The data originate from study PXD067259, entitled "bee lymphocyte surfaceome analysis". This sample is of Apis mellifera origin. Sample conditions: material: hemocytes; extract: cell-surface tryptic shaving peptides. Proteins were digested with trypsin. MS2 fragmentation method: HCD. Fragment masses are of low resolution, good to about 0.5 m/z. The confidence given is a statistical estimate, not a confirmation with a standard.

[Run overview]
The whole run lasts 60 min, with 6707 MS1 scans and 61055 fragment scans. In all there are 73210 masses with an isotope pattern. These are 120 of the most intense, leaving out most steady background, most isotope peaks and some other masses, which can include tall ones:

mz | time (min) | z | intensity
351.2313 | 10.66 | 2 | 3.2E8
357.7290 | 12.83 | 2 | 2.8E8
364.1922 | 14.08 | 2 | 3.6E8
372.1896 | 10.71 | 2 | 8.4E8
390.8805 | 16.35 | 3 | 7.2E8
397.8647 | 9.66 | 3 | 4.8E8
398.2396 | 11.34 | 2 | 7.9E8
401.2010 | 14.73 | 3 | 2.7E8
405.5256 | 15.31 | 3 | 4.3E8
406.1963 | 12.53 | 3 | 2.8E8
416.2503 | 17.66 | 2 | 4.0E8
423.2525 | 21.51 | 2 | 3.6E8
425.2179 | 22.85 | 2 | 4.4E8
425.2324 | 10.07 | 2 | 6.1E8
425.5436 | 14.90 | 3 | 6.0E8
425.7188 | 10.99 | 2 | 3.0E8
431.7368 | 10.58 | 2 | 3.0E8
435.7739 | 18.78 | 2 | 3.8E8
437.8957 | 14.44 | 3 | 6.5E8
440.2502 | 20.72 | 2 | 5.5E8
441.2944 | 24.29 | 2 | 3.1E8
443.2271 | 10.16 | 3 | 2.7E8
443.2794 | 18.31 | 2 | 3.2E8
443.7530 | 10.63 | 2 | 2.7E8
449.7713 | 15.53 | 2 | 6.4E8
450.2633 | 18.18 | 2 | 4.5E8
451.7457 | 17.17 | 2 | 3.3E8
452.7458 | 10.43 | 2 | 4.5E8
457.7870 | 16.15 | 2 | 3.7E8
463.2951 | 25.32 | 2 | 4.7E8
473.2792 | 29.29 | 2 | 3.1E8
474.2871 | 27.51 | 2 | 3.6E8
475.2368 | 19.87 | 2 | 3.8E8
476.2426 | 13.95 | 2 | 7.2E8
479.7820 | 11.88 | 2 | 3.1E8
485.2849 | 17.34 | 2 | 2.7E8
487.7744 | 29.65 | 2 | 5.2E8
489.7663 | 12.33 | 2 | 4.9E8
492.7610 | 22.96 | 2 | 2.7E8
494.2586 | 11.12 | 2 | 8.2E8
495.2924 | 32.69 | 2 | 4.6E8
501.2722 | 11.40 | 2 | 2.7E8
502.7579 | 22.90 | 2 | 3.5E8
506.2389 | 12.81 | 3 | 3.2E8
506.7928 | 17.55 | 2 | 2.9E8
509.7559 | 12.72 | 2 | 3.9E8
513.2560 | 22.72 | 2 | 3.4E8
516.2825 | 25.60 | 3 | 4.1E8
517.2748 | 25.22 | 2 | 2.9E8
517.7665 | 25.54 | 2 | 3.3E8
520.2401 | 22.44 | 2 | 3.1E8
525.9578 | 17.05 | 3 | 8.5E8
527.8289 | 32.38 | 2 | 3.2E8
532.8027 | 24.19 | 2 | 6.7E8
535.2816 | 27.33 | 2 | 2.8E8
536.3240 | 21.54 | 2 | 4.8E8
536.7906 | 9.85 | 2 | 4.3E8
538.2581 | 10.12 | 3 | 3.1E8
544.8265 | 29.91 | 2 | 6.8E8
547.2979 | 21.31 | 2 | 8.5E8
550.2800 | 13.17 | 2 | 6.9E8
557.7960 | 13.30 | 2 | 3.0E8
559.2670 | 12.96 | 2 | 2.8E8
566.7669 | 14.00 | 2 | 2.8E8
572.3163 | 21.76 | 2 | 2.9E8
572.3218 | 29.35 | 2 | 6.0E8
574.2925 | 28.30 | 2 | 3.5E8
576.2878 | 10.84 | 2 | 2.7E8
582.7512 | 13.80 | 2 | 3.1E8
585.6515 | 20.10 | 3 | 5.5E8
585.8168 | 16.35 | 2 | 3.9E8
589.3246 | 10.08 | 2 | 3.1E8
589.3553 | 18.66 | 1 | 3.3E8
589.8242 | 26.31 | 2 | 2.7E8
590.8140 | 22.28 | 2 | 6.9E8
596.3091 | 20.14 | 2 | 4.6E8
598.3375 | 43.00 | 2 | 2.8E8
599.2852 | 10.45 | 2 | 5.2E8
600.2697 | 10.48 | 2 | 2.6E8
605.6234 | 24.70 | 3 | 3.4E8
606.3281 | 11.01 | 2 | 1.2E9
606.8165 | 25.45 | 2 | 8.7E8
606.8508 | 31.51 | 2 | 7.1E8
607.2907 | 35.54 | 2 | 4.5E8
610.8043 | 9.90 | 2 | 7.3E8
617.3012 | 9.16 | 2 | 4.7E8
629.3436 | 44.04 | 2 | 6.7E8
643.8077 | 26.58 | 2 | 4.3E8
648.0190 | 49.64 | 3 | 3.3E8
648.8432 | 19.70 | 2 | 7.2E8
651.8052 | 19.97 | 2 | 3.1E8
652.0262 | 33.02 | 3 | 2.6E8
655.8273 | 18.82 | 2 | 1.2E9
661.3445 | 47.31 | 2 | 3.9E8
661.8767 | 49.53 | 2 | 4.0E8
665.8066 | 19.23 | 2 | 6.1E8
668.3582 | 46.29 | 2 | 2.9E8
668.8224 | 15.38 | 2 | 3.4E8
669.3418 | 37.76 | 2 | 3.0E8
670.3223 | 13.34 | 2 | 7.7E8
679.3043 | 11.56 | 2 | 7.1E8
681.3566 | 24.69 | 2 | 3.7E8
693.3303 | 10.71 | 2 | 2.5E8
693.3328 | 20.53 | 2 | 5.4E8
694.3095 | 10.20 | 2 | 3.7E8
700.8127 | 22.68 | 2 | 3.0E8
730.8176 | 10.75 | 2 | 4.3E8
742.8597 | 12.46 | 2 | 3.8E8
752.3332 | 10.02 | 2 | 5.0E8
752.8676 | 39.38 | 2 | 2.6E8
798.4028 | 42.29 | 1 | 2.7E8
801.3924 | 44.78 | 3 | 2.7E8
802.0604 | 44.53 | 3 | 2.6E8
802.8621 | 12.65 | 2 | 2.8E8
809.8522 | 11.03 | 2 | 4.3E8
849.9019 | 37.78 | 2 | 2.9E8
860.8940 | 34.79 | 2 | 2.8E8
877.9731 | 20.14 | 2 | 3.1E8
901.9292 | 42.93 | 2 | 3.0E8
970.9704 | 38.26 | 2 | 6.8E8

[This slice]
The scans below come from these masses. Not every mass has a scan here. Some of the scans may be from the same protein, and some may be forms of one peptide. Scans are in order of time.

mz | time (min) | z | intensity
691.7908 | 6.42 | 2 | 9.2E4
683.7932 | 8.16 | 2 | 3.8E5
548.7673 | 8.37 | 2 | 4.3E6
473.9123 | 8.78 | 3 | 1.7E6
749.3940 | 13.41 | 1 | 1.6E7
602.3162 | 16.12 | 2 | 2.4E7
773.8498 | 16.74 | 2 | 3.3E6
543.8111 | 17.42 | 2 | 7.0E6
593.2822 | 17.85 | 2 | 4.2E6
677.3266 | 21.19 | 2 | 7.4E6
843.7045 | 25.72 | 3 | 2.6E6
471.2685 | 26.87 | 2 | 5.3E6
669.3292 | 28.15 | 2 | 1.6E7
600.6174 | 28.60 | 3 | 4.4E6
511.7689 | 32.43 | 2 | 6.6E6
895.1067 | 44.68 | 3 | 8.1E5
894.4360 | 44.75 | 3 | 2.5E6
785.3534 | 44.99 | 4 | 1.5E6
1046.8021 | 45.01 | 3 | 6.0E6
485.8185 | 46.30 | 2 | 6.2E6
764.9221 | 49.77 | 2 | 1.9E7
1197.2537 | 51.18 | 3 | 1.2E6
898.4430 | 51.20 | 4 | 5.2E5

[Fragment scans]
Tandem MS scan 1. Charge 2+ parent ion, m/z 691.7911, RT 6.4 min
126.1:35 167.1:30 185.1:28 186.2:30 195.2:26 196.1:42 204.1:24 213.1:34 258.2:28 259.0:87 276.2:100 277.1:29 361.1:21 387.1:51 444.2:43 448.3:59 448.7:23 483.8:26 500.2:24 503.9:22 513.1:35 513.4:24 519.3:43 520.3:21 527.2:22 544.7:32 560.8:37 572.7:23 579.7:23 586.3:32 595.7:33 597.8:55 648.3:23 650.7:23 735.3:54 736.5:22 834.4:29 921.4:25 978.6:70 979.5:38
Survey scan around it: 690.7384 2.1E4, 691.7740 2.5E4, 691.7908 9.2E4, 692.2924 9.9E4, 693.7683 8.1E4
Best match: EM[+15.9949]QGSVSEAGDEK (99%)
Source protein: Proline dehydrogenase (LOC411808, A0A7M7GPW1)
Matched peaks:
126.1 35 none
167.1 30 none
185.1 28 none
186.2 30 none
195.2 26 none
196.1 42 none
204.1 24 none
213.1 34 none
258.2 28 y2-H2O
259.0 87 b2-H2O
276.2 100 y2
277.1 29 b2
361.1 21 none
387.1 51 b3-H2O
444.2 43 b4-H2O
448.3 59 y4
448.7 23 none
483.8 26 none
500.2 24 none
503.9 22 none
513.1 35 none
513.4 24 none
519.3 43 y5
520.3 21 none
527.2 22 none
544.7 32 none
560.8 37 none
572.7 23 none
579.7 23 none
586.3 32 none
595.7 33 none
597.8 55 none
648.3 23 y6 or b6
650.7 23 none
735.3 54 y7
736.5 22 y7 iso1
834.4 29 y8
921.4 25 y9
978.6 70 y10
979.5 38 y10 iso1

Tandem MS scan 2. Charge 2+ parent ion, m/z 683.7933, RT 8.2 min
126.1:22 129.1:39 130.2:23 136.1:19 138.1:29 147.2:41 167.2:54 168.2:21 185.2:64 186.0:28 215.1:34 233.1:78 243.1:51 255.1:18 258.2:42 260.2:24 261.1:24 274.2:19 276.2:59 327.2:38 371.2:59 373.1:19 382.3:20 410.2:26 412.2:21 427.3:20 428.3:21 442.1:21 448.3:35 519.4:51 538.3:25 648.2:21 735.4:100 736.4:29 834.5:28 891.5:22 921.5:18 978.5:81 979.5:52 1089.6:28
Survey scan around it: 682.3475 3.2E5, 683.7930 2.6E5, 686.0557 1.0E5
Against scan 1, the neutral mass is about 16.00 Da lighter. The peaks in common include scan 1's y2, y4, y5, y7, y8, y9 and y10.
Best match: EMQGSVSEAGDEK (99%)
Source protein: Proline dehydrogenase (LOC411808, A0A7M7GPW1)
Matched peaks:
126.1 22 none
129.1 39 y1-H2O
130.2 23 none
136.1 19 none
138.1 29 none
147.2 41 y1
167.2 54 none
168.2 21 none
185.2 64 none
186.0 28 none
215.1 34 none
233.1 78 a2
243.1 51 b2-H2O
255.1 18 none
258.2 42 y2-H2O
260.2 24 none
261.1 24 none
274.2 19 none
276.2 59 y2
327.2 38 none
371.2 59 b3-H2O
373.1 19 none
382.3 20 none
410.2 26 none
412.2 21 none
427.3 20 none
428.3 21 b4-H2O
442.1 21 none
448.3 35 y4
519.4 51 y5
538.3 25 none
648.2 21 none
735.4 100 y7
736.4 29 y7 iso1
834.5 28 y8
891.5 22 none
921.5 18 y9
978.5 81 y10
979.5 52 y10 iso1
1089.6 28 y11-NH3

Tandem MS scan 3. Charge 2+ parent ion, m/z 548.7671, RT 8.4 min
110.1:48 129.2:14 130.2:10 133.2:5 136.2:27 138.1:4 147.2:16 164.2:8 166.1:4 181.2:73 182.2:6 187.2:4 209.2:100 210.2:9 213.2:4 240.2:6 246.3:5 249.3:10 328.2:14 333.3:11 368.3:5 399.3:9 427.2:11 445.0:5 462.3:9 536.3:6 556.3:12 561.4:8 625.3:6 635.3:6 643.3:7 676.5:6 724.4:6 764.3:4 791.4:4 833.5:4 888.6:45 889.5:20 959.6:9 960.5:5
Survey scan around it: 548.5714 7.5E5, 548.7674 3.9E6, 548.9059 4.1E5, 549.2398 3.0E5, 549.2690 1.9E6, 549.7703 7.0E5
Best match: HAPDDVESVK (99%)
Source protein: Endoplasmic reticulum resident protein 44 isoform X1 (552191, A0A7M7RAP6)
Matched peaks:
110.1 48 none
129.2 14 y1-H2O
130.2 10 none
133.2 5 none
136.2 27 none
138.1 4 none
147.2 16 y1
164.2 8 none
166.1 4 none
181.2 73 a2
182.2 6 none
187.2 4 none
209.2 100 b2
210.2 9 none
213.2 4 none
240.2 6 none
246.3 5 y2
249.3 10 none
328.2 14 none
333.3 11 y3
368.3 5 none
399.3 9 none
427.2 11 none
445.0 5 y8++
462.3 9 y4
536.3 6 b5
556.3 12 none
561.4 8 y5
625.3 6 none
635.3 6 b6
643.3 7 none
676.5 6 y6
724.4 6 none
764.3 4 b7
791.4 4 y7
833.5 4 b8-H2O
888.6 45 y8
889.5 20 y8 iso1
959.6 9 y9
960.5 5 y9 iso1

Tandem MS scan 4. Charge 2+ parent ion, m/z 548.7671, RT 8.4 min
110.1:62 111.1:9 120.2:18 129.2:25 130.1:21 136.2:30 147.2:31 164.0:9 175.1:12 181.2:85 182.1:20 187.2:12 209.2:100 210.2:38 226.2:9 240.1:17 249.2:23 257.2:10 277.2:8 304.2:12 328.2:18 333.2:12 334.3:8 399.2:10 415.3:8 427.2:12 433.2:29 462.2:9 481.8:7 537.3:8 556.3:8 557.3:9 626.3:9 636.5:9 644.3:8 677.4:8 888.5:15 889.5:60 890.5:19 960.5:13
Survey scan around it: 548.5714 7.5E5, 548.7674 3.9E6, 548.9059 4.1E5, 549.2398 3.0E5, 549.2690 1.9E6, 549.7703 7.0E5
The same precursor as scan 3 and at about the same time. Shared peaks include scan 3's b2, y1, y3, y4 and y8.
Best match: HAPDDVESVK (80%)
Source protein: Endoplasmic reticulum resident protein 44 isoform X1 (552191, A0A7M7RAP6), if the peptide is right
Matched peaks:
110.1 62 none
111.1 9 none
120.2 18 none
129.2 25 y1-H2O
130.1 21 none
136.2 30 none
147.2 31 y1
164.0 9 none
175.1 12 none
181.2 85 a2
182.1 20 none
187.2 12 none
209.2 100 b2
210.2 38 none
226.2 9 none
240.1 17 none
249.2 23 none
257.2 10 none
277.2 8 none
304.2 12 none
328.2 18 none
333.2 12 y3
334.3 8 none
399.2 10 none
415.3 8 none
427.2 12 none
433.2 29 none
462.2 9 y4
481.8 7 none
537.3 8 none
556.3 8 none
557.3 9 none
626.3 9 none
636.5 9 none
644.3 8 none
677.4 8 none
888.5 15 y8
889.5 60 none
890.5 19 none
960.5 13 none

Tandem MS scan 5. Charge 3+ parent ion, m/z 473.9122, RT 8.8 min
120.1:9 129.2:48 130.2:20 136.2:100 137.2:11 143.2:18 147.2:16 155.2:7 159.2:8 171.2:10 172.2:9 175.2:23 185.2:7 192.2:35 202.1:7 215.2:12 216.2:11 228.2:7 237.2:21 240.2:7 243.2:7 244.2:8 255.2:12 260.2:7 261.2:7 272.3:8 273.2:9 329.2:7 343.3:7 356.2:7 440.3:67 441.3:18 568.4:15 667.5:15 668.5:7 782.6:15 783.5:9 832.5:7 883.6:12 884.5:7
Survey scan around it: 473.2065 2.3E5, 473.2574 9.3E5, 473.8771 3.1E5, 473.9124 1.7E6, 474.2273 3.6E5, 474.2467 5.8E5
Best match: YTGNTTDVKPAPR (99%)
Source protein: Proline dehydrogenase (LOC411808, A0A7M7GPW1)
Matched peaks:
120.1 9 none
129.2 48 none
130.2 20 none
136.2 100 imm(Y)
137.2 11 none
143.2 18 none
147.2 16 none
155.2 7 none
159.2 8 none
171.2 10 none
172.2 9 none
175.2 23 y1
185.2 7 none
192.2 35 none
202.1 7 none
215.2 12 none
216.2 11 none
228.2 7 none
237.2 21 a2
240.2 7 none
243.2 7 none
244.2 8 none
255.2 12 y2-NH3
260.2 7 none
261.2 7 none
272.3 8 y2
273.2 9 none
329.2 7 none
343.3 7 y3
356.2 7 none
440.3 67 y4
441.3 18 y4 iso1
568.4 15 y5
667.5 15 y6
668.5 7 y6 iso1
782.6 15 y7
783.5 9 y7 iso1
832.5 7 none
883.6 12 y8
884.5 7 y8 iso1

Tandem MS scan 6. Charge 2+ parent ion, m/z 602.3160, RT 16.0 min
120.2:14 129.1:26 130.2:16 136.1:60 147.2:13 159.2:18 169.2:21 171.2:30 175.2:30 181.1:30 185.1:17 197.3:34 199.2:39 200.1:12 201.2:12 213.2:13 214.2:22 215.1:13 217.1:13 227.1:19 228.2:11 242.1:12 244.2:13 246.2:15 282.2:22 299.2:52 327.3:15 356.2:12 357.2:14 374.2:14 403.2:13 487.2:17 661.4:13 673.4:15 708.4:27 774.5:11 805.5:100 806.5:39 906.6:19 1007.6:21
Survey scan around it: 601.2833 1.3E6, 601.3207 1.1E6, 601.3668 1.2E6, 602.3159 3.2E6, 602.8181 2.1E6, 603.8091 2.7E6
Best match: VPTTPPESTFK (90%)
Source protein: Endoplasmic reticulum resident protein 44 isoform X1 (552191, A0A7M7RAP6)
Matched peaks:
120.2 14 imm(F)
129.1 26 y1-H2O
130.2 16 none
136.1 60 none
147.2 13 y1
159.2 18 none
169.2 21 a2
171.2 30 none
175.2 30 none
181.1 30 none
185.1 17 none
197.3 34 b2
199.2 39 none
200.1 12 none
201.2 12 none
213.2 13 none
214.2 22 none
215.1 13 none
217.1 13 none
227.1 19 none
228.2 11 none
242.1 12 none
244.2 13 none
246.2 15 none
282.2 22 none
299.2 52 none
327.3 15 none
356.2 12 none
357.2 14 none
374.2 14 none
403.2 13 y7++
487.2 17 none
661.4 13 none
673.4 15 none
708.4 27 y6
774.5 11 none
805.5 100 y7
806.5 39 y7 iso1
906.6 19 y8
1007.6 21 y9

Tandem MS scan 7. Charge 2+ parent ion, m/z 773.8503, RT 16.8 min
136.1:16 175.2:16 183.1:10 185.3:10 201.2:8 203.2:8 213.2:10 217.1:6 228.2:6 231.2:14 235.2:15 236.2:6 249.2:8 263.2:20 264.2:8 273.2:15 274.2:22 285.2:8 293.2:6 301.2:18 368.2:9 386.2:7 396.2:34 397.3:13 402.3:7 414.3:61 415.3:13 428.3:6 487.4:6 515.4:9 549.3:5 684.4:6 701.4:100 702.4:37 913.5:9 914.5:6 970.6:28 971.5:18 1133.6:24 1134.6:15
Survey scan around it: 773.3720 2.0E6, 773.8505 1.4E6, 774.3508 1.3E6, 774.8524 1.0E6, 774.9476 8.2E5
Best match: EFHYGPDPSNEVR (98%)
Source protein: Endoplasmic reticulum resident protein 44 isoform X1 (552191, A0A7M7RAP6)
Matched peaks:
136.1 16 imm(Y)
175.2 16 y1
183.1 10 none
185.3 10 none
201.2 8 none
203.2 8 none
213.2 10 none
217.1 6 none
228.2 6 none
231.2 14 none
235.2 15 none
236.2 6 none
249.2 8 a2
263.2 20 none
264.2 8 none
273.2 15 none
274.2 22 y2
285.2 8 none
293.2 6 none
301.2 18 none
368.2 9 none
386.2 7 a3
396.2 34 b3-H2O
397.3 13 b3-H2O iso1
402.3 7 none
414.3 61 b3
415.3 13 b3 iso1
428.3 6 none
487.4 6 none
515.4 9 none
549.3 5 a4
684.4 6 y6-NH3
701.4 100 y6
702.4 37 y6 iso1
913.5 9 y8
914.5 6 y8 iso1
970.6 28 y9
971.5 18 y9 iso1
1133.6 24 y10
1134.6 15 y10 iso1

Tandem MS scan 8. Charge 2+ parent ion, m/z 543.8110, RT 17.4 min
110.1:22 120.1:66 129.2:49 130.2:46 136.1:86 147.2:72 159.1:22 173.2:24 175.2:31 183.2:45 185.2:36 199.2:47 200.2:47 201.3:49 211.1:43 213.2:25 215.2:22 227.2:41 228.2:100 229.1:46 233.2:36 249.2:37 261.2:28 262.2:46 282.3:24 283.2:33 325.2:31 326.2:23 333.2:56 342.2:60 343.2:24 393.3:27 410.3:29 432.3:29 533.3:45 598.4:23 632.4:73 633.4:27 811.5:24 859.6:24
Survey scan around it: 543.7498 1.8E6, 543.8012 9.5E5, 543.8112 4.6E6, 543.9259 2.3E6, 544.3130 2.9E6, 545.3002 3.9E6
Best match: LNNIVTVADK (99%)
Source protein: Proline dehydrogenase (LOC411808, A0A7M7GPW1)
Matched peaks:
110.1 22 none
120.1 66 none
129.2 49 y1-H2O
130.2 46 none
136.1 86 none
147.2 72 y1
159.1 22 none
173.2 24 none
175.2 31 none
183.2 45 none
185.2 36 none
199.2 47 none
200.2 47 a2
201.3 49 none
211.1 43 b2-NH3
213.2 25 none
215.2 22 none
227.2 41 none
228.2 100 b2
229.1 46 none
233.2 36 none
249.2 37 none
261.2 28 none
262.2 46 y2
282.3 24 none
283.2 33 none
325.2 31 b3-NH3
326.2 23 none
333.2 56 y3
342.2 60 b3
343.2 24 none
393.3 27 none
410.3 29 none
432.3 29 y4
533.3 45 y5
598.4 23 none
632.4 73 y6
633.4 27 y6 iso1
811.5 24 none
859.6 24 y8

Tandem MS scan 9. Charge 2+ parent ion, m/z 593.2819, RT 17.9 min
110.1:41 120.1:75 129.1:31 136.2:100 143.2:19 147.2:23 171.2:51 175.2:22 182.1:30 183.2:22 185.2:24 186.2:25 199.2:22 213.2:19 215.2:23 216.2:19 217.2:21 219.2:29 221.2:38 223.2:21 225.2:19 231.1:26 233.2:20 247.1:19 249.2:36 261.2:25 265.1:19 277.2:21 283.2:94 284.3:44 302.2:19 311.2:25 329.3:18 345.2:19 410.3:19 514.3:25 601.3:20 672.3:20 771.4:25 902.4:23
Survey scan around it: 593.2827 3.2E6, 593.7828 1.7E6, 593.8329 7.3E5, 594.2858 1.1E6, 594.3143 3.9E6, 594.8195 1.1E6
Best match: IGIMVASHNED (99%)
Source protein: Proline dehydrogenase (LOC411808, A0A7M7GPW1)
Matched peaks:
110.1 41 imm(H)
120.1 75 none
129.1 31 none
136.2 100 none
143.2 19 a2
147.2 23 none
171.2 51 b2
175.2 22 none
182.1 30 none
183.2 22 none
185.2 24 none
186.2 25 none
199.2 22 none
213.2 19 none
215.2 23 none
216.2 19 none
217.2 21 none
219.2 29 none
221.2 38 none
223.2 21 none
225.2 19 none
231.1 26 none
233.2 20 none
247.1 19 none
249.2 36 none
261.2 25 none
265.1 19 none
277.2 21 none
283.2 94 none
284.3 44 none
302.2 19 none
311.2 25 none
329.3 18 none
345.2 19 none
410.3 19 none
514.3 25 y4
601.3 20 y5
672.3 20 y6
771.4 25 y7
902.4 23 y8

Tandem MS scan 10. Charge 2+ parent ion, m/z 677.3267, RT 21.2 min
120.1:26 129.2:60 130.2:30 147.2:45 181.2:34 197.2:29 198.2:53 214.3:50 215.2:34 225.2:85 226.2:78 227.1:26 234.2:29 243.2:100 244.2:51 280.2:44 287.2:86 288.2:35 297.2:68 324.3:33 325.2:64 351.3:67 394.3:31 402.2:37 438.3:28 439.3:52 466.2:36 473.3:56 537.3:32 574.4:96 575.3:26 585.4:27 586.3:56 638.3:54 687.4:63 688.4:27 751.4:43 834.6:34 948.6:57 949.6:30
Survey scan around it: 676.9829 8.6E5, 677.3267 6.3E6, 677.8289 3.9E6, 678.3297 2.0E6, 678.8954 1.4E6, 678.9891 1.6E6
Best match: QNVNFLTADGM[+15.9949]K (99%)
Source protein: Endoplasmic reticulum resident protein 44 isoform X1 (552191, A0A7M7RAP6)
Matched peaks:
120.1 26 imm(F)
129.2 60 y1-H2O
130.2 30 none
147.2 45 y1
181.2 34 none
197.2 29 none
198.2 53 none
214.3 50 none
215.2 34 none
225.2 85 b2-H2O
226.2 78 none
227.1 26 none
234.2 29 none
243.2 100 b2
244.2 51 none
280.2 44 none
287.2 86 none
288.2 35 none
297.2 68 none
324.3 33 b3-H2O
325.2 64 b3-NH3
351.3 67 y3
394.3 31 none
402.2 37 none
438.3 28 b4-H2O
439.3 52 b4-NH3
466.2 36 y4
473.3 56 none
537.3 32 y5
574.4 96 none
575.3 26 none
585.4 27 b5-H2O
586.3 56 b5-NH3
638.3 54 y6
687.4 63 none
688.4 27 none
751.4 43 y7
834.6 34 none
948.6 57 none
949.6 30 none

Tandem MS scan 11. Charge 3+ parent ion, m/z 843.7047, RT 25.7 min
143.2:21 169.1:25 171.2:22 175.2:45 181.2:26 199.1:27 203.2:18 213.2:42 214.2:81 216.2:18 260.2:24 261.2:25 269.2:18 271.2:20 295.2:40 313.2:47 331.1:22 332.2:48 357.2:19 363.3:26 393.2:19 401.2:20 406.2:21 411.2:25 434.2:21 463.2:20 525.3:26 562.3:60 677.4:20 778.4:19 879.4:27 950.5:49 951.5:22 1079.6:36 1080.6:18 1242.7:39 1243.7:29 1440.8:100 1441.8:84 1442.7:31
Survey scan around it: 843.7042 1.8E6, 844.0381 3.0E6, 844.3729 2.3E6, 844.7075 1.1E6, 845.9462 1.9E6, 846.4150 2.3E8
Best match: AAAMGYPDPTNPTYEATTDSYHR (99%)
Source protein: Proline dehydrogenase (LOC411808, A0A7M7GPW1)
Matched peaks:
143.2 21 b2
169.1 25 none
171.2 22 none
175.2 45 y1
181.2 26 none
199.1 27 none
203.2 18 none
213.2 42 none
214.2 81 b3
216.2 18 none
260.2 24 none
261.2 25 none
269.2 18 none
271.2 20 none
295.2 40 y2-NH3
313.2 47 none
331.1 22 none
332.2 48 none
357.2 19 none
363.3 26 none
393.2 19 none
401.2 20 none
406.2 21 none
411.2 25 none
434.2 21 none
463.2 20 none
525.3 26 none
562.3 60 y4
677.4 20 y5
778.4 19 y6
879.4 27 y7
950.5 49 y8
951.5 22 y8 iso1
1079.6 36 y9
1080.6 18 y9 iso1
1242.7 39 y10
1243.7 29 y10 iso1
1440.8 100 y12
1441.8 84 y12 iso1
1442.7 31 none

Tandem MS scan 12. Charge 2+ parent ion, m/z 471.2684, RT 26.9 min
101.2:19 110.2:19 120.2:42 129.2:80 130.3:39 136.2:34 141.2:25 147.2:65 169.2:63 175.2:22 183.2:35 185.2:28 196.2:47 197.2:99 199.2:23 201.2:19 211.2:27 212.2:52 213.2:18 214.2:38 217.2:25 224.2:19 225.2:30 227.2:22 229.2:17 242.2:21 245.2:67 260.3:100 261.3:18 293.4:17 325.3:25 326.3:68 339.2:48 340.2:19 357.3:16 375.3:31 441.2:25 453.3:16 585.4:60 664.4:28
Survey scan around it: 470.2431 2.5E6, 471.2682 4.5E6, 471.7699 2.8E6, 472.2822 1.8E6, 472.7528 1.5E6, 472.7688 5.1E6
Best match: QIDPLDLK (99%)
Source protein: Proline dehydrogenase (LOC411808, A0A7M7GPW1)
Matched peaks:
101.2 19 a1
110.2 19 none
120.2 42 none
129.2 80 y1-H2O
130.3 39 none
136.2 34 none
141.2 25 none
147.2 65 y1
169.2 63 none
175.2 22 none
183.2 35 none
185.2 28 none
196.2 47 none
197.2 99 none
199.2 23 none
201.2 19 none
211.2 27 none
212.2 52 none
213.2 18 none
214.2 38 a2
217.2 25 none
224.2 19 b2-H2O
225.2 30 b2-NH3
227.2 22 none
229.2 17 none
242.2 21 b2
245.2 67 none
260.3 100 y2
261.3 18 none
293.4 17 y5++
325.3 25 none
326.3 68 none
339.2 48 b3-H2O
340.2 19 none
357.3 16 b3
375.3 31 y3
441.2 25 none
453.3 16 none
585.4 60 y5
664.4 28 b6-H2O

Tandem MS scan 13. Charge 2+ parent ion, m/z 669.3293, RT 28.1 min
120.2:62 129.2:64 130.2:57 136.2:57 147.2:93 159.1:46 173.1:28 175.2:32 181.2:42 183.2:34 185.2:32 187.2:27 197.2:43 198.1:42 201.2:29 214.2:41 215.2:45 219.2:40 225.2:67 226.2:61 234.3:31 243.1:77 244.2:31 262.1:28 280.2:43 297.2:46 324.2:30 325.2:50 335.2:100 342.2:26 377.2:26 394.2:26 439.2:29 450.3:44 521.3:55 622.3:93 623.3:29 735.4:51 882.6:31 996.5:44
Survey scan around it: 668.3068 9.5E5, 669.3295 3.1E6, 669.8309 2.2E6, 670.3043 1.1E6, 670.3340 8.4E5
Relative to scan 10, the neutral mass is about 15.99 Da lighter. Shared peaks include that scan's b2 and y1. Moved by the same mass: that scan's y3 to 335.2, y4 to 450.3, y5 to 521.3, y6 to 622.3, y7 to 735.4.
Best match: QNVNFLTADGMK (99%)
Source protein: Endoplasmic reticulum resident protein 44 isoform X1 (552191, A0A7M7RAP6)
Matched peaks:
120.2 62 imm(F)
129.2 64 y1-H2O
130.2 57 none
136.2 57 none
147.2 93 y1
159.1 46 none
173.1 28 none
175.2 32 none
181.2 42 none
183.2 34 none
185.2 32 none
187.2 27 none
197.2 43 none
198.1 42 none
201.2 29 none
214.2 41 none
215.2 45 a2
219.2 40 none
225.2 67 b2-H2O
226.2 61 none
234.3 31 none
243.1 77 b2
244.2 31 none
262.1 28 none
280.2 43 none
297.2 46 none
324.2 30 b3-H2O
325.2 50 b3-NH3
335.2 100 y3
342.2 26 b3
377.2 26 none
394.2 26 none
439.2 29 b4-NH3
450.3 44 y4
521.3 55 y5
622.3 93 y6
623.3 29 y6 iso1
735.4 51 y7
882.6 31 y8
996.5 44 y9

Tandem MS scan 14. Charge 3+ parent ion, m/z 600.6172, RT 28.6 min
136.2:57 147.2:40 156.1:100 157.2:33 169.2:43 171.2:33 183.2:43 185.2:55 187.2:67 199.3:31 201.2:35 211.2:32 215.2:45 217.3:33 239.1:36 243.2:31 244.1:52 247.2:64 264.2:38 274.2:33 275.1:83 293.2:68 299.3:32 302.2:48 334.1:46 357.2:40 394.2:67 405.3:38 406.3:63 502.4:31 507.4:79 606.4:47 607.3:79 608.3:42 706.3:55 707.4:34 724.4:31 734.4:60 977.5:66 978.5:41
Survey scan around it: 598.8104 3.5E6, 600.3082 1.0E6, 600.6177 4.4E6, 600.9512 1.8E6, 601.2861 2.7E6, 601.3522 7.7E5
Best match: QYMSDVVGGEGAVLTHH (99%)
Source protein: Proline dehydrogenase (LOC411808, A0A7M7GPW1)
Matched peaks:
136.2 57 imm(Y)
147.2 40 none
156.1 100 y1
157.2 33 none
169.2 43 none
171.2 33 none
183.2 43 none
185.2 55 none
187.2 67 none
199.3 31 none
201.2 35 none
211.2 32 none
215.2 45 none
217.3 33 none
239.1 36 none
243.2 31 none
244.1 52 none
247.2 64 none
264.2 38 a2
274.2 33 b2-H2O
275.1 83 y2-H2O or b2-NH3
293.2 68 y2
299.3 32 none
302.2 48 none
334.1 46 none
357.2 40 none
394.2 67 y3
405.3 38 none
406.3 63 none
502.4 31 none
507.4 79 y4
606.4 47 y5
607.3 79 b5-H2O
608.3 42 b5-H2O iso1
706.3 55 b6-H2O
707.4 34 none
724.4 31 b6
734.4 60 y7
977.5 66 y10
978.5 41 y10 iso1

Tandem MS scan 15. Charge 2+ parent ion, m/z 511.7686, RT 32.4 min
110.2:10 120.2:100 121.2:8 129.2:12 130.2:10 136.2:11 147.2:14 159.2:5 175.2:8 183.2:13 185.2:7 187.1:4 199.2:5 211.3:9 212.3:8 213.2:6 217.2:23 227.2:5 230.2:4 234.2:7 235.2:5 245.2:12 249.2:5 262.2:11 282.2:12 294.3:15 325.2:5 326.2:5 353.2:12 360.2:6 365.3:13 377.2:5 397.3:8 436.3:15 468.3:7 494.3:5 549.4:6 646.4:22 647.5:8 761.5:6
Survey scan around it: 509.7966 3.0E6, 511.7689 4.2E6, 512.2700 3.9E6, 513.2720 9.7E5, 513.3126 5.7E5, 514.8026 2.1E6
Best match: FNDPIAAFK (99%)
Source protein: Proline dehydrogenase (LOC411808, A0A7M7GPW1)
Matched peaks:
110.2 10 none
120.2 100 none
121.2 8 none
129.2 12 y1-H2O
130.2 10 none
136.2 11 none
147.2 14 y1
159.2 5 none
175.2 8 none
183.2 13 none
185.2 7 none
187.1 4 none
199.2 5 none
211.3 9 none
212.3 8 none
213.2 6 none
217.2 23 none
227.2 5 none
230.2 4 none
234.2 7 a2
235.2 5 none
245.2 12 b2-NH3
249.2 5 none
262.2 11 b2
282.2 12 none
294.3 15 y2
325.2 5 none
326.2 5 none
353.2 12 none
360.2 6 b3-NH3
365.3 13 y3
377.2 5 b3
397.3 8 none
436.3 15 y4
468.3 7 none
494.3 5 none
549.4 6 y5
646.4 22 y6
647.5 8 y6 iso1
761.5 6 y7

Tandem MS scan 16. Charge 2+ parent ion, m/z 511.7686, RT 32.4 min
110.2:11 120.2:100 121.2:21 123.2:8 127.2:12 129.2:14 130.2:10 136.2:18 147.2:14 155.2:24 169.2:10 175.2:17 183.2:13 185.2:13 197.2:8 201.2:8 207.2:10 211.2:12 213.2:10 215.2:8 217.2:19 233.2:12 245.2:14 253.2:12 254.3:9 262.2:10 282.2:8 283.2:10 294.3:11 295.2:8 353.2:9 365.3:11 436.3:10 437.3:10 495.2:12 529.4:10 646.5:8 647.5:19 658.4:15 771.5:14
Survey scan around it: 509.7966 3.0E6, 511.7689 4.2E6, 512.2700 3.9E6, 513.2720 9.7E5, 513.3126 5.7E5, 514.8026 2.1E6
Same precursor as scan 15 and at about the same time. The peaks in common include scan 15's b2, y1, y2, y3, y4 and y6.
Best match: FNDPIAAFK (99%)
Source protein: Proline dehydrogenase (LOC411808, A0A7M7GPW1)
Matched peaks:
110.2 11 none
120.2 100 none
121.2 21 none
123.2 8 none
127.2 12 none
129.2 14 y1-H2O
130.2 10 none
136.2 18 none
147.2 14 y1
155.2 24 none
169.2 10 none
175.2 17 none
183.2 13 none
185.2 13 none
197.2 8 none
201.2 8 none
207.2 10 none
211.2 12 none
213.2 10 none
215.2 8 none
217.2 19 none
233.2 12 none
245.2 14 b2-NH3
253.2 12 none
254.3 9 none
262.2 10 b2
282.2 8 none
283.2 10 none
294.3 11 y2
295.2 8 none
353.2 9 none
365.3 11 y3
436.3 10 y4
437.3 10 none
495.2 12 none
529.4 10 none
646.5 8 y6
647.5 19 none
658.4 15 b6
771.5 14 none

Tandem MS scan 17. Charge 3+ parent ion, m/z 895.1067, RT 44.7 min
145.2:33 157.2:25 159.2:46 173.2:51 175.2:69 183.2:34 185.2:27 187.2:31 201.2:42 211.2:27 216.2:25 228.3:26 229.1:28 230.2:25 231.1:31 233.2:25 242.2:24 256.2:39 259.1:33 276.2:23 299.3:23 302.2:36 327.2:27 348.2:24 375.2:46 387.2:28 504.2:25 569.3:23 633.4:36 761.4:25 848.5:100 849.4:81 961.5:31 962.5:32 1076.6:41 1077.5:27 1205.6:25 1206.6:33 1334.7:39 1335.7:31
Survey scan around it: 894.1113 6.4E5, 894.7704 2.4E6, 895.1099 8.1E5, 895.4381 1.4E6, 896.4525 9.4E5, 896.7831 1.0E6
Best match: QFGVKPILDYSVEEDISQEEAER at M+2 (99%)
Source protein: Proline dehydrogenase (LOC411808, A0A7M7GPW1)
Matched peaks:
145.2 33 none
157.2 25 y1-H2O
159.2 46 none
173.2 51 none
175.2 69 y1
183.2 34 none
185.2 27 none
187.2 31 none
201.2 42 none
211.2 27 none
216.2 25 none
228.3 26 none
229.1 28 none
230.2 25 none
231.1 31 none
233.2 25 none
242.2 24 none
256.2 39 none
259.1 33 none
276.2 23 b2
299.3 23 none
302.2 36 none
327.2 27 none
348.2 24 none
375.2 46 y3
387.2 28 none
504.2 25 y4
569.3 23 none
633.4 36 y5
761.4 25 y6
848.5 100 y7
849.4 81 none
961.5 31 y8
962.5 32 none
1076.6 41 y9
1077.5 27 y9 iso1
1205.6 25 y10
1206.6 33 none
1334.7 39 y11
1335.7 31 y11 iso1

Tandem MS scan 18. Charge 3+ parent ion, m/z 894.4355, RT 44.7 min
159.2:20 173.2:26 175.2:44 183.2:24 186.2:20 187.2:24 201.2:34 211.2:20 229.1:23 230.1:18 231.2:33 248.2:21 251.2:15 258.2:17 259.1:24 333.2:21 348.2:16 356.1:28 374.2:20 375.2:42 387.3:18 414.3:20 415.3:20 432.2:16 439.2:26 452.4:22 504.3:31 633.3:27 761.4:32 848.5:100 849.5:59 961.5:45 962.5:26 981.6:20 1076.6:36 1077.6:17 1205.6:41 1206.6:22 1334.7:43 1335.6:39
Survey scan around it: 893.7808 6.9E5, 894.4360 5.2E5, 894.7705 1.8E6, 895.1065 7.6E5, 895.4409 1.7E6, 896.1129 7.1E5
Best match: QFGVKPILDYSVEEDISQEEAER (99%)
Source protein: Proline dehydrogenase (LOC411808, A0A7M7GPW1)
Matched peaks:
159.2 20 none
173.2 26 none
175.2 44 y1
183.2 24 none
186.2 20 none
187.2 24 none
201.2 34 none
211.2 20 none
229.1 23 none
230.1 18 none
231.2 33 none
248.2 21 a2
251.2 15 none
258.2 17 b2-H2O
259.1 24 b2-NH3
333.2 21 b3
348.2 16 none
356.1 28 none
374.2 20 none
375.2 42 y3
387.3 18 none
414.3 20 b4-H2O
415.3 20 b4-NH3
432.2 16 b4
439.2 26 none
452.4 22 none
504.3 31 y4
633.3 27 y5
761.4 32 y6
848.5 100 y7
849.5 59 y7 iso1
961.5 45 y8
962.5 26 y8 iso1
981.6 20 b9-NH3
1076.6 36 y9
1077.6 17 y9 iso1
1205.6 41 y10
1206.6 22 y10 iso1
1334.7 43 y11
1335.6 39 y11 iso1

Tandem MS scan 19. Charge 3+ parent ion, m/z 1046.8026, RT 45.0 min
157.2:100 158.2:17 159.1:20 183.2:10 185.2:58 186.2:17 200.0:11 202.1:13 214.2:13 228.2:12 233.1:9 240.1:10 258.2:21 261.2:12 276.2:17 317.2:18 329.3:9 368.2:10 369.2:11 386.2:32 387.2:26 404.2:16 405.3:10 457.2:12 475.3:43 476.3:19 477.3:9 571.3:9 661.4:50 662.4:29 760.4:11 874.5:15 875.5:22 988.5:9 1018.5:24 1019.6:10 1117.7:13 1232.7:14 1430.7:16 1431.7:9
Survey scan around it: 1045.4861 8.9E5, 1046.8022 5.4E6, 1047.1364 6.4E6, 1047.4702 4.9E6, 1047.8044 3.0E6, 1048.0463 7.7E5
Best match: ALSNDEDETYHGSLNNFDELNVWAQEK (90%)
Source protein: Endoplasmic reticulum resident protein 44 isoform X1 (552191, A0A7M7RAP6)
Matched peaks:
157.2 100 a2
158.2 17 none
159.1 20 imm(W)
183.2 10 none
185.2 58 b2
186.2 17 none
200.0 11 none
202.1 13 none
214.2 13 none
228.2 12 none
233.1 9 none
240.1 10 none
258.2 21 y2-H2O
261.2 12 none
276.2 17 y2
317.2 18 none
329.3 9 none
368.2 10 b4-H2O
369.2 11 b4-NH3
386.2 32 b4
387.2 26 none
404.2 16 y3
405.3 10 none
457.2 12 y4-H2O
475.3 43 y4
476.3 19 none
477.3 9 none
571.3 9 none
661.4 50 y5
662.4 29 none
760.4 11 y6
874.5 15 y7
875.5 22 none
988.5 9 none
1018.5 24 none
1019.6 10 none
1117.7 13 none
1232.7 14 none
1430.7 16 none
1431.7 9 none

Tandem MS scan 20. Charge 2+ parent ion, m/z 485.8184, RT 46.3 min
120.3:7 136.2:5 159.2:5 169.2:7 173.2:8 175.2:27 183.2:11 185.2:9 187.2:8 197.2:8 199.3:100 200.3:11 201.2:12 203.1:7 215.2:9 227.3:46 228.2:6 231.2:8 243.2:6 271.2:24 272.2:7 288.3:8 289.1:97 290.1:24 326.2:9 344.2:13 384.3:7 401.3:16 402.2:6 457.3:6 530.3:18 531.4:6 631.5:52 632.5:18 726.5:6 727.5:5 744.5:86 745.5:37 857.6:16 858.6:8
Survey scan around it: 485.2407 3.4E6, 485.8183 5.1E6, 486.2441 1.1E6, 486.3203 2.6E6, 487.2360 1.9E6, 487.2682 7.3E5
Best match: LLLTEILR (99%)
Source protein: Proline dehydrogenase (LOC411808, A0A7M7GPW1)
Matched peaks:
120.3 7 none
136.2 5 none
159.2 5 none
169.2 7 none
173.2 8 none
175.2 27 y1
183.2 11 none
185.2 9 none
187.2 8 none
197.2 8 none
199.3 100 a2
200.3 11 none
201.2 12 none
203.1 7 none
215.2 9 none
227.3 46 b2
228.2 6 none
231.2 8 none
243.2 6 none
271.2 24 y2-NH3
272.2 7 none
288.3 8 y2
289.1 97 none
290.1 24 none
326.2 9 none
344.2 13 none
384.3 7 y3-NH3
401.3 16 y3
402.2 6 y3 iso1
457.3 6 none
530.3 18 y4
531.4 6 y4 iso1
631.5 52 y5
632.5 18 y5 iso1
726.5 6 y6-H2O
727.5 5 none
744.5 86 y6
745.5 37 y6 iso1
857.6 16 y7
858.6 8 y7 iso1

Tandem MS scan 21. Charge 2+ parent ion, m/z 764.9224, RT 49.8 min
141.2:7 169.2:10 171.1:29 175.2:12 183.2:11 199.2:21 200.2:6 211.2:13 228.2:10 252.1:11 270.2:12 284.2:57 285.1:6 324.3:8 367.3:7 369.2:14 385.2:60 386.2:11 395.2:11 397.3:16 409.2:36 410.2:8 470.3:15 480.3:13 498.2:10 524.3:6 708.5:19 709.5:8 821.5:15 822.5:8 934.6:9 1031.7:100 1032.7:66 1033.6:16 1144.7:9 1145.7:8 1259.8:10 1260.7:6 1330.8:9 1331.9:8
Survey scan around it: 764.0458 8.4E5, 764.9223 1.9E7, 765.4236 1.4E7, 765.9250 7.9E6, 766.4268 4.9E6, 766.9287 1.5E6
Best match: TPADLPLIAIDSFR (99%)
Source protein: Endoplasmic reticulum resident protein 44 isoform X1 (552191, A0A7M7RAP6)
Matched peaks:
141.2 7 none
169.2 10 none
171.1 29 a2
175.2 12 y1
183.2 11 none
199.2 21 b2
200.2 6 none
211.2 13 none
228.2 10 none
252.1 11 b3-H2O
270.2 12 b3
284.2 57 none
285.1 6 none
324.3 8 none
367.3 7 b4-H2O
369.2 14 none
385.2 60 b4
386.2 11 b4 iso1
395.2 11 none
397.3 16 none
409.2 36 y3
410.2 8 y3 iso1
470.3 15 a5
480.3 13 b5-H2O
498.2 10 b5
524.3 6 y4
708.5 19 y6 or b7
709.5 8 none
821.5 15 y7 or b8
822.5 8 none
934.6 9 y8
1031.7 100 y9
1032.7 66 y9 iso1
1033.6 16 none
1144.7 9 y10
1145.7 8 y10 iso1
1259.8 10 y11
1260.7 6 y11 iso1
1330.8 9 y12
1331.9 8 y12 iso1

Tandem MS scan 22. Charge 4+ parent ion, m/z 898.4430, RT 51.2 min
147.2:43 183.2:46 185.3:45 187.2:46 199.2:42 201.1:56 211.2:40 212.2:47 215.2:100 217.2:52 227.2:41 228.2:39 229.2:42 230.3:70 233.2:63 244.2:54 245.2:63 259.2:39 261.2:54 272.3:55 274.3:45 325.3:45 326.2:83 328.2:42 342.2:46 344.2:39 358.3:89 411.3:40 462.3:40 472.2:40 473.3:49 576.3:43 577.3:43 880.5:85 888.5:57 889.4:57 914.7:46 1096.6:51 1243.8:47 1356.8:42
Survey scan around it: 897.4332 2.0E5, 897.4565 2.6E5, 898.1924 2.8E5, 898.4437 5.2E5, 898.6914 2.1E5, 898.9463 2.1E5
Best match: EITFENAEELTEEDLPFLILFHAPDDVESVK at M+1 (90%)
Source protein: Endoplasmic reticulum resident protein 44 isoform X1 (552191, A0A7M7RAP6)
Matched peaks:
147.2 43 y1
183.2 46 none
185.3 45 none
187.2 46 none
199.2 42 none
201.1 56 none
211.2 40 none
212.2 47 none
215.2 100 a2
217.2 52 none
227.2 41 none
228.2 39 none
229.2 42 none
230.3 70 none
233.2 63 none
244.2 54 none
245.2 63 none
259.2 39 none
261.2 54 none
272.3 55 none
274.3 45 none
325.3 45 none
326.2 83 b3-H2O
328.2 42 none
342.2 46 none
344.2 39 b3
358.3 89 none
411.3 40 none
462.3 40 y4
472.2 40 none
473.3 49 none
576.3 43 none
577.3 43 none
880.5 85 none
888.5 57 y8
889.4 57 none
914.7 46 none
1096.6 51 y10
1243.8 47 y11
1356.8 42 y12

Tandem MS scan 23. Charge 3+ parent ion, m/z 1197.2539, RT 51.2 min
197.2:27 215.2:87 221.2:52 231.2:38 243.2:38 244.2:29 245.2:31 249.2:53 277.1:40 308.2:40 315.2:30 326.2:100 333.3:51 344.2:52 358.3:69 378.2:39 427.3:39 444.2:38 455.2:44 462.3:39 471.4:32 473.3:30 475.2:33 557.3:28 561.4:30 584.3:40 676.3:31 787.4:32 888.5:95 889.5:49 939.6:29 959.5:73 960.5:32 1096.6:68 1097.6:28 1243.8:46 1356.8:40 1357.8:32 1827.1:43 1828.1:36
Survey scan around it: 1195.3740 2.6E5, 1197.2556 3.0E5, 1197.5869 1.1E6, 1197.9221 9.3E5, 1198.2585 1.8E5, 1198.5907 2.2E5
Relative to scan 3, this peptide measures about 2493.22 Da heavier. The peaks in common include that scan's y3, y4, y5, y6, y8 and y9.
Best match: EITFENAEELTEEDLPFLILFHAPDDVESVK (90%)
Source protein: Endoplasmic reticulum resident protein 44 isoform X1 (552191, A0A7M7RAP6)
Matched peaks:
197.2 27 none
215.2 87 a2
221.2 52 none
231.2 38 none
243.2 38 b2
244.2 29 none
245.2 31 none
249.2 53 none
277.1 40 none
308.2 40 none
315.2 30 none
326.2 100 b3-H2O
333.3 51 y3
344.2 52 b3
358.3 69 none
378.2 39 none
427.3 39 none
444.2 38 none
455.2 44 none
462.3 39 y4
471.4 32 none
473.3 30 b4-H2O
475.2 33 none
557.3 28 none
561.4 30 y5
584.3 40 none
676.3 31 y6
787.4 32 b7-H2O
888.5 95 y8
889.5 49 y8 iso1
939.6 29 none
959.5 73 y9
960.5 32 y9 iso1
1096.6 68 y10
1097.6 28 y10 iso1
1243.8 46 y11
1356.8 40 y12
1357.8 32 y12 iso1
1827.1 43 y16
1828.1 36 y16 iso1

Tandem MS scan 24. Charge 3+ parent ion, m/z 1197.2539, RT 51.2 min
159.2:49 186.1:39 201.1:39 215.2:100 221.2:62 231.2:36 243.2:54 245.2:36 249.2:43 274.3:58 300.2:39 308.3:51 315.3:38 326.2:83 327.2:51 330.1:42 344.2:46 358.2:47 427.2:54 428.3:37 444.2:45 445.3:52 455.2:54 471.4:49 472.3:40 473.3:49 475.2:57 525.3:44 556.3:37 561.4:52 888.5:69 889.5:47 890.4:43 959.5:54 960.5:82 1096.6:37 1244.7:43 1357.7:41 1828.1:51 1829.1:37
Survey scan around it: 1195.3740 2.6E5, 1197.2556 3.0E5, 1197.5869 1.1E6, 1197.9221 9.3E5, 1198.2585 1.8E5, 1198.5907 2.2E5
Same precursor as scan 23 and at about the same time. Recurring here: that scan's b2, b3, y5, y8, y9 and y10.
Best match: EITFENAEELTEEDLPFLILFHAPDDVESVK (60%)
Source protein: Endoplasmic reticulum resident protein 44 isoform X1 (552191, A0A7M7RAP6), if the peptide is right
Matched peaks:
159.2 49 none
186.1 39 none
201.1 39 none
215.2 100 a2
221.2 62 none
231.2 36 none
243.2 54 b2
245.2 36 none
249.2 43 none
274.3 58 none
300.2 39 none
308.3 51 none
315.3 38 none
326.2 83 b3-H2O
327.2 51 none
330.1 42 none
344.2 46 b3
358.2 47 none
427.2 54 none
428.3 37 none
444.2 45 none
445.3 52 none
455.2 54 none
471.4 49 none
472.3 40 none
473.3 49 b4-H2O
475.2 57 none
525.3 44 none
556.3 37 none
561.4 52 y5
888.5 69 y8
889.5 47 y8 iso1
890.4 43 none
959.5 54 y9
960.5 82 none
1096.6 37 y10
1244.7 43 none
1357.7 41 none
1828.1 51 none
1829.1 37 none

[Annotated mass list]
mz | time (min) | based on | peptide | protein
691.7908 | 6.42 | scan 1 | EM[+15.9949]QGSVSEAGDEK | Proline dehydrogenase (A0A7M7GPW1)
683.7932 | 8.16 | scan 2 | EMQGSVSEAGDEK | Proline dehydrogenase (A0A7M7GPW1)
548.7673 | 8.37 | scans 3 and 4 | HAPDDVESVK | Endoplasmic reticulum resident protein 44 isoform X1 (A0A7M7RAP6)
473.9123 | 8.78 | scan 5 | YTGNTTDVKPAPR | Proline dehydrogenase (A0A7M7GPW1)
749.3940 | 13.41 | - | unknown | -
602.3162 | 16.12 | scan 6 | VPTTPPESTFK | Endoplasmic reticulum resident protein 44 isoform X1 (A0A7M7RAP6)
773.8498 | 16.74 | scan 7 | EFHYGPDPSNEVR | Endoplasmic reticulum resident protein 44 isoform X1 (A0A7M7RAP6)
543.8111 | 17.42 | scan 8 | LNNIVTVADK | Proline dehydrogenase (A0A7M7GPW1)
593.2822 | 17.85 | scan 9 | IGIMVASHNED | Proline dehydrogenase (A0A7M7GPW1)
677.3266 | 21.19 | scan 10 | QNVNFLTADGM[+15.9949]K | Endoplasmic reticulum resident protein 44 isoform X1 (A0A7M7RAP6)
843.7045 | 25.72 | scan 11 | AAAMGYPDPTNPTYEATTDSYHR | Proline dehydrogenase (A0A7M7GPW1)
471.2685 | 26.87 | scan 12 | QIDPLDLK | Proline dehydrogenase (A0A7M7GPW1)
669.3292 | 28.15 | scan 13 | QNVNFLTADGMK | Endoplasmic reticulum resident protein 44 isoform X1 (A0A7M7RAP6)
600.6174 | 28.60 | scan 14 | QYMSDVVGGEGAVLTHH | Proline dehydrogenase (A0A7M7GPW1)
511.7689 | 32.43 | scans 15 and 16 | FNDPIAAFK | Proline dehydrogenase (A0A7M7GPW1)
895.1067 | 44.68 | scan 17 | QFGVKPILDYSVEEDISQEEAER at M+2 | Proline dehydrogenase (A0A7M7GPW1)
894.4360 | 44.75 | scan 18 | QFGVKPILDYSVEEDISQEEAER | Proline dehydrogenase (A0A7M7GPW1)
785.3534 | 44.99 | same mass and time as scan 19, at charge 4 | ALSNDEDETYHGSLNNFDELNVWAQEK | Endoplasmic reticulum resident protein 44 isoform X1 (A0A7M7RAP6)
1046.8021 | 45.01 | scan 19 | ALSNDEDETYHGSLNNFDELNVWAQEK | Endoplasmic reticulum resident protein 44 isoform X1 (A0A7M7RAP6)
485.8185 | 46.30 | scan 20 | LLLTEILR | Proline dehydrogenase (A0A7M7GPW1)
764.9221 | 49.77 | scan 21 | TPADLPLIAIDSFR | Endoplasmic reticulum resident protein 44 isoform X1 (A0A7M7RAP6)
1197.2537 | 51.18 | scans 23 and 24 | EITFENAEELTEEDLPFLILFHAPDDVESVK | Endoplasmic reticulum resident protein 44 isoform X1 (A0A7M7RAP6)
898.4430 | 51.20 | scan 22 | EITFENAEELTEEDLPFLILFHAPDDVESVK at M+1 | Endoplasmic reticulum resident protein 44 isoform X1 (A0A7M7RAP6)

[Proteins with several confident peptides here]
- Scans 1, 2, 5, 8, 9, 11, 12, 14, 15, 16, 17, 18 and 20: 10 peptides of Proline dehydrogenase (LOC411808, A0A7M7GPW1). These scans cover residues 45-74, 146-168, 170-182, 266-282, 369-378, 460-482, 504-514 and 594-601 of its 619 residues.
- Scans 3, 6, 7, 10, 13, 19, 21, 22 and 23: 7 peptides of Endoplasmic reticulum resident protein 44 isoform X1 (552191, A0A7M7RAP6). These scans cover residues 236-262, 269-299, 314-325, 336-349, 381-393 and 401-411 of its 427 residues. Scans 4 and 24 may belong here too.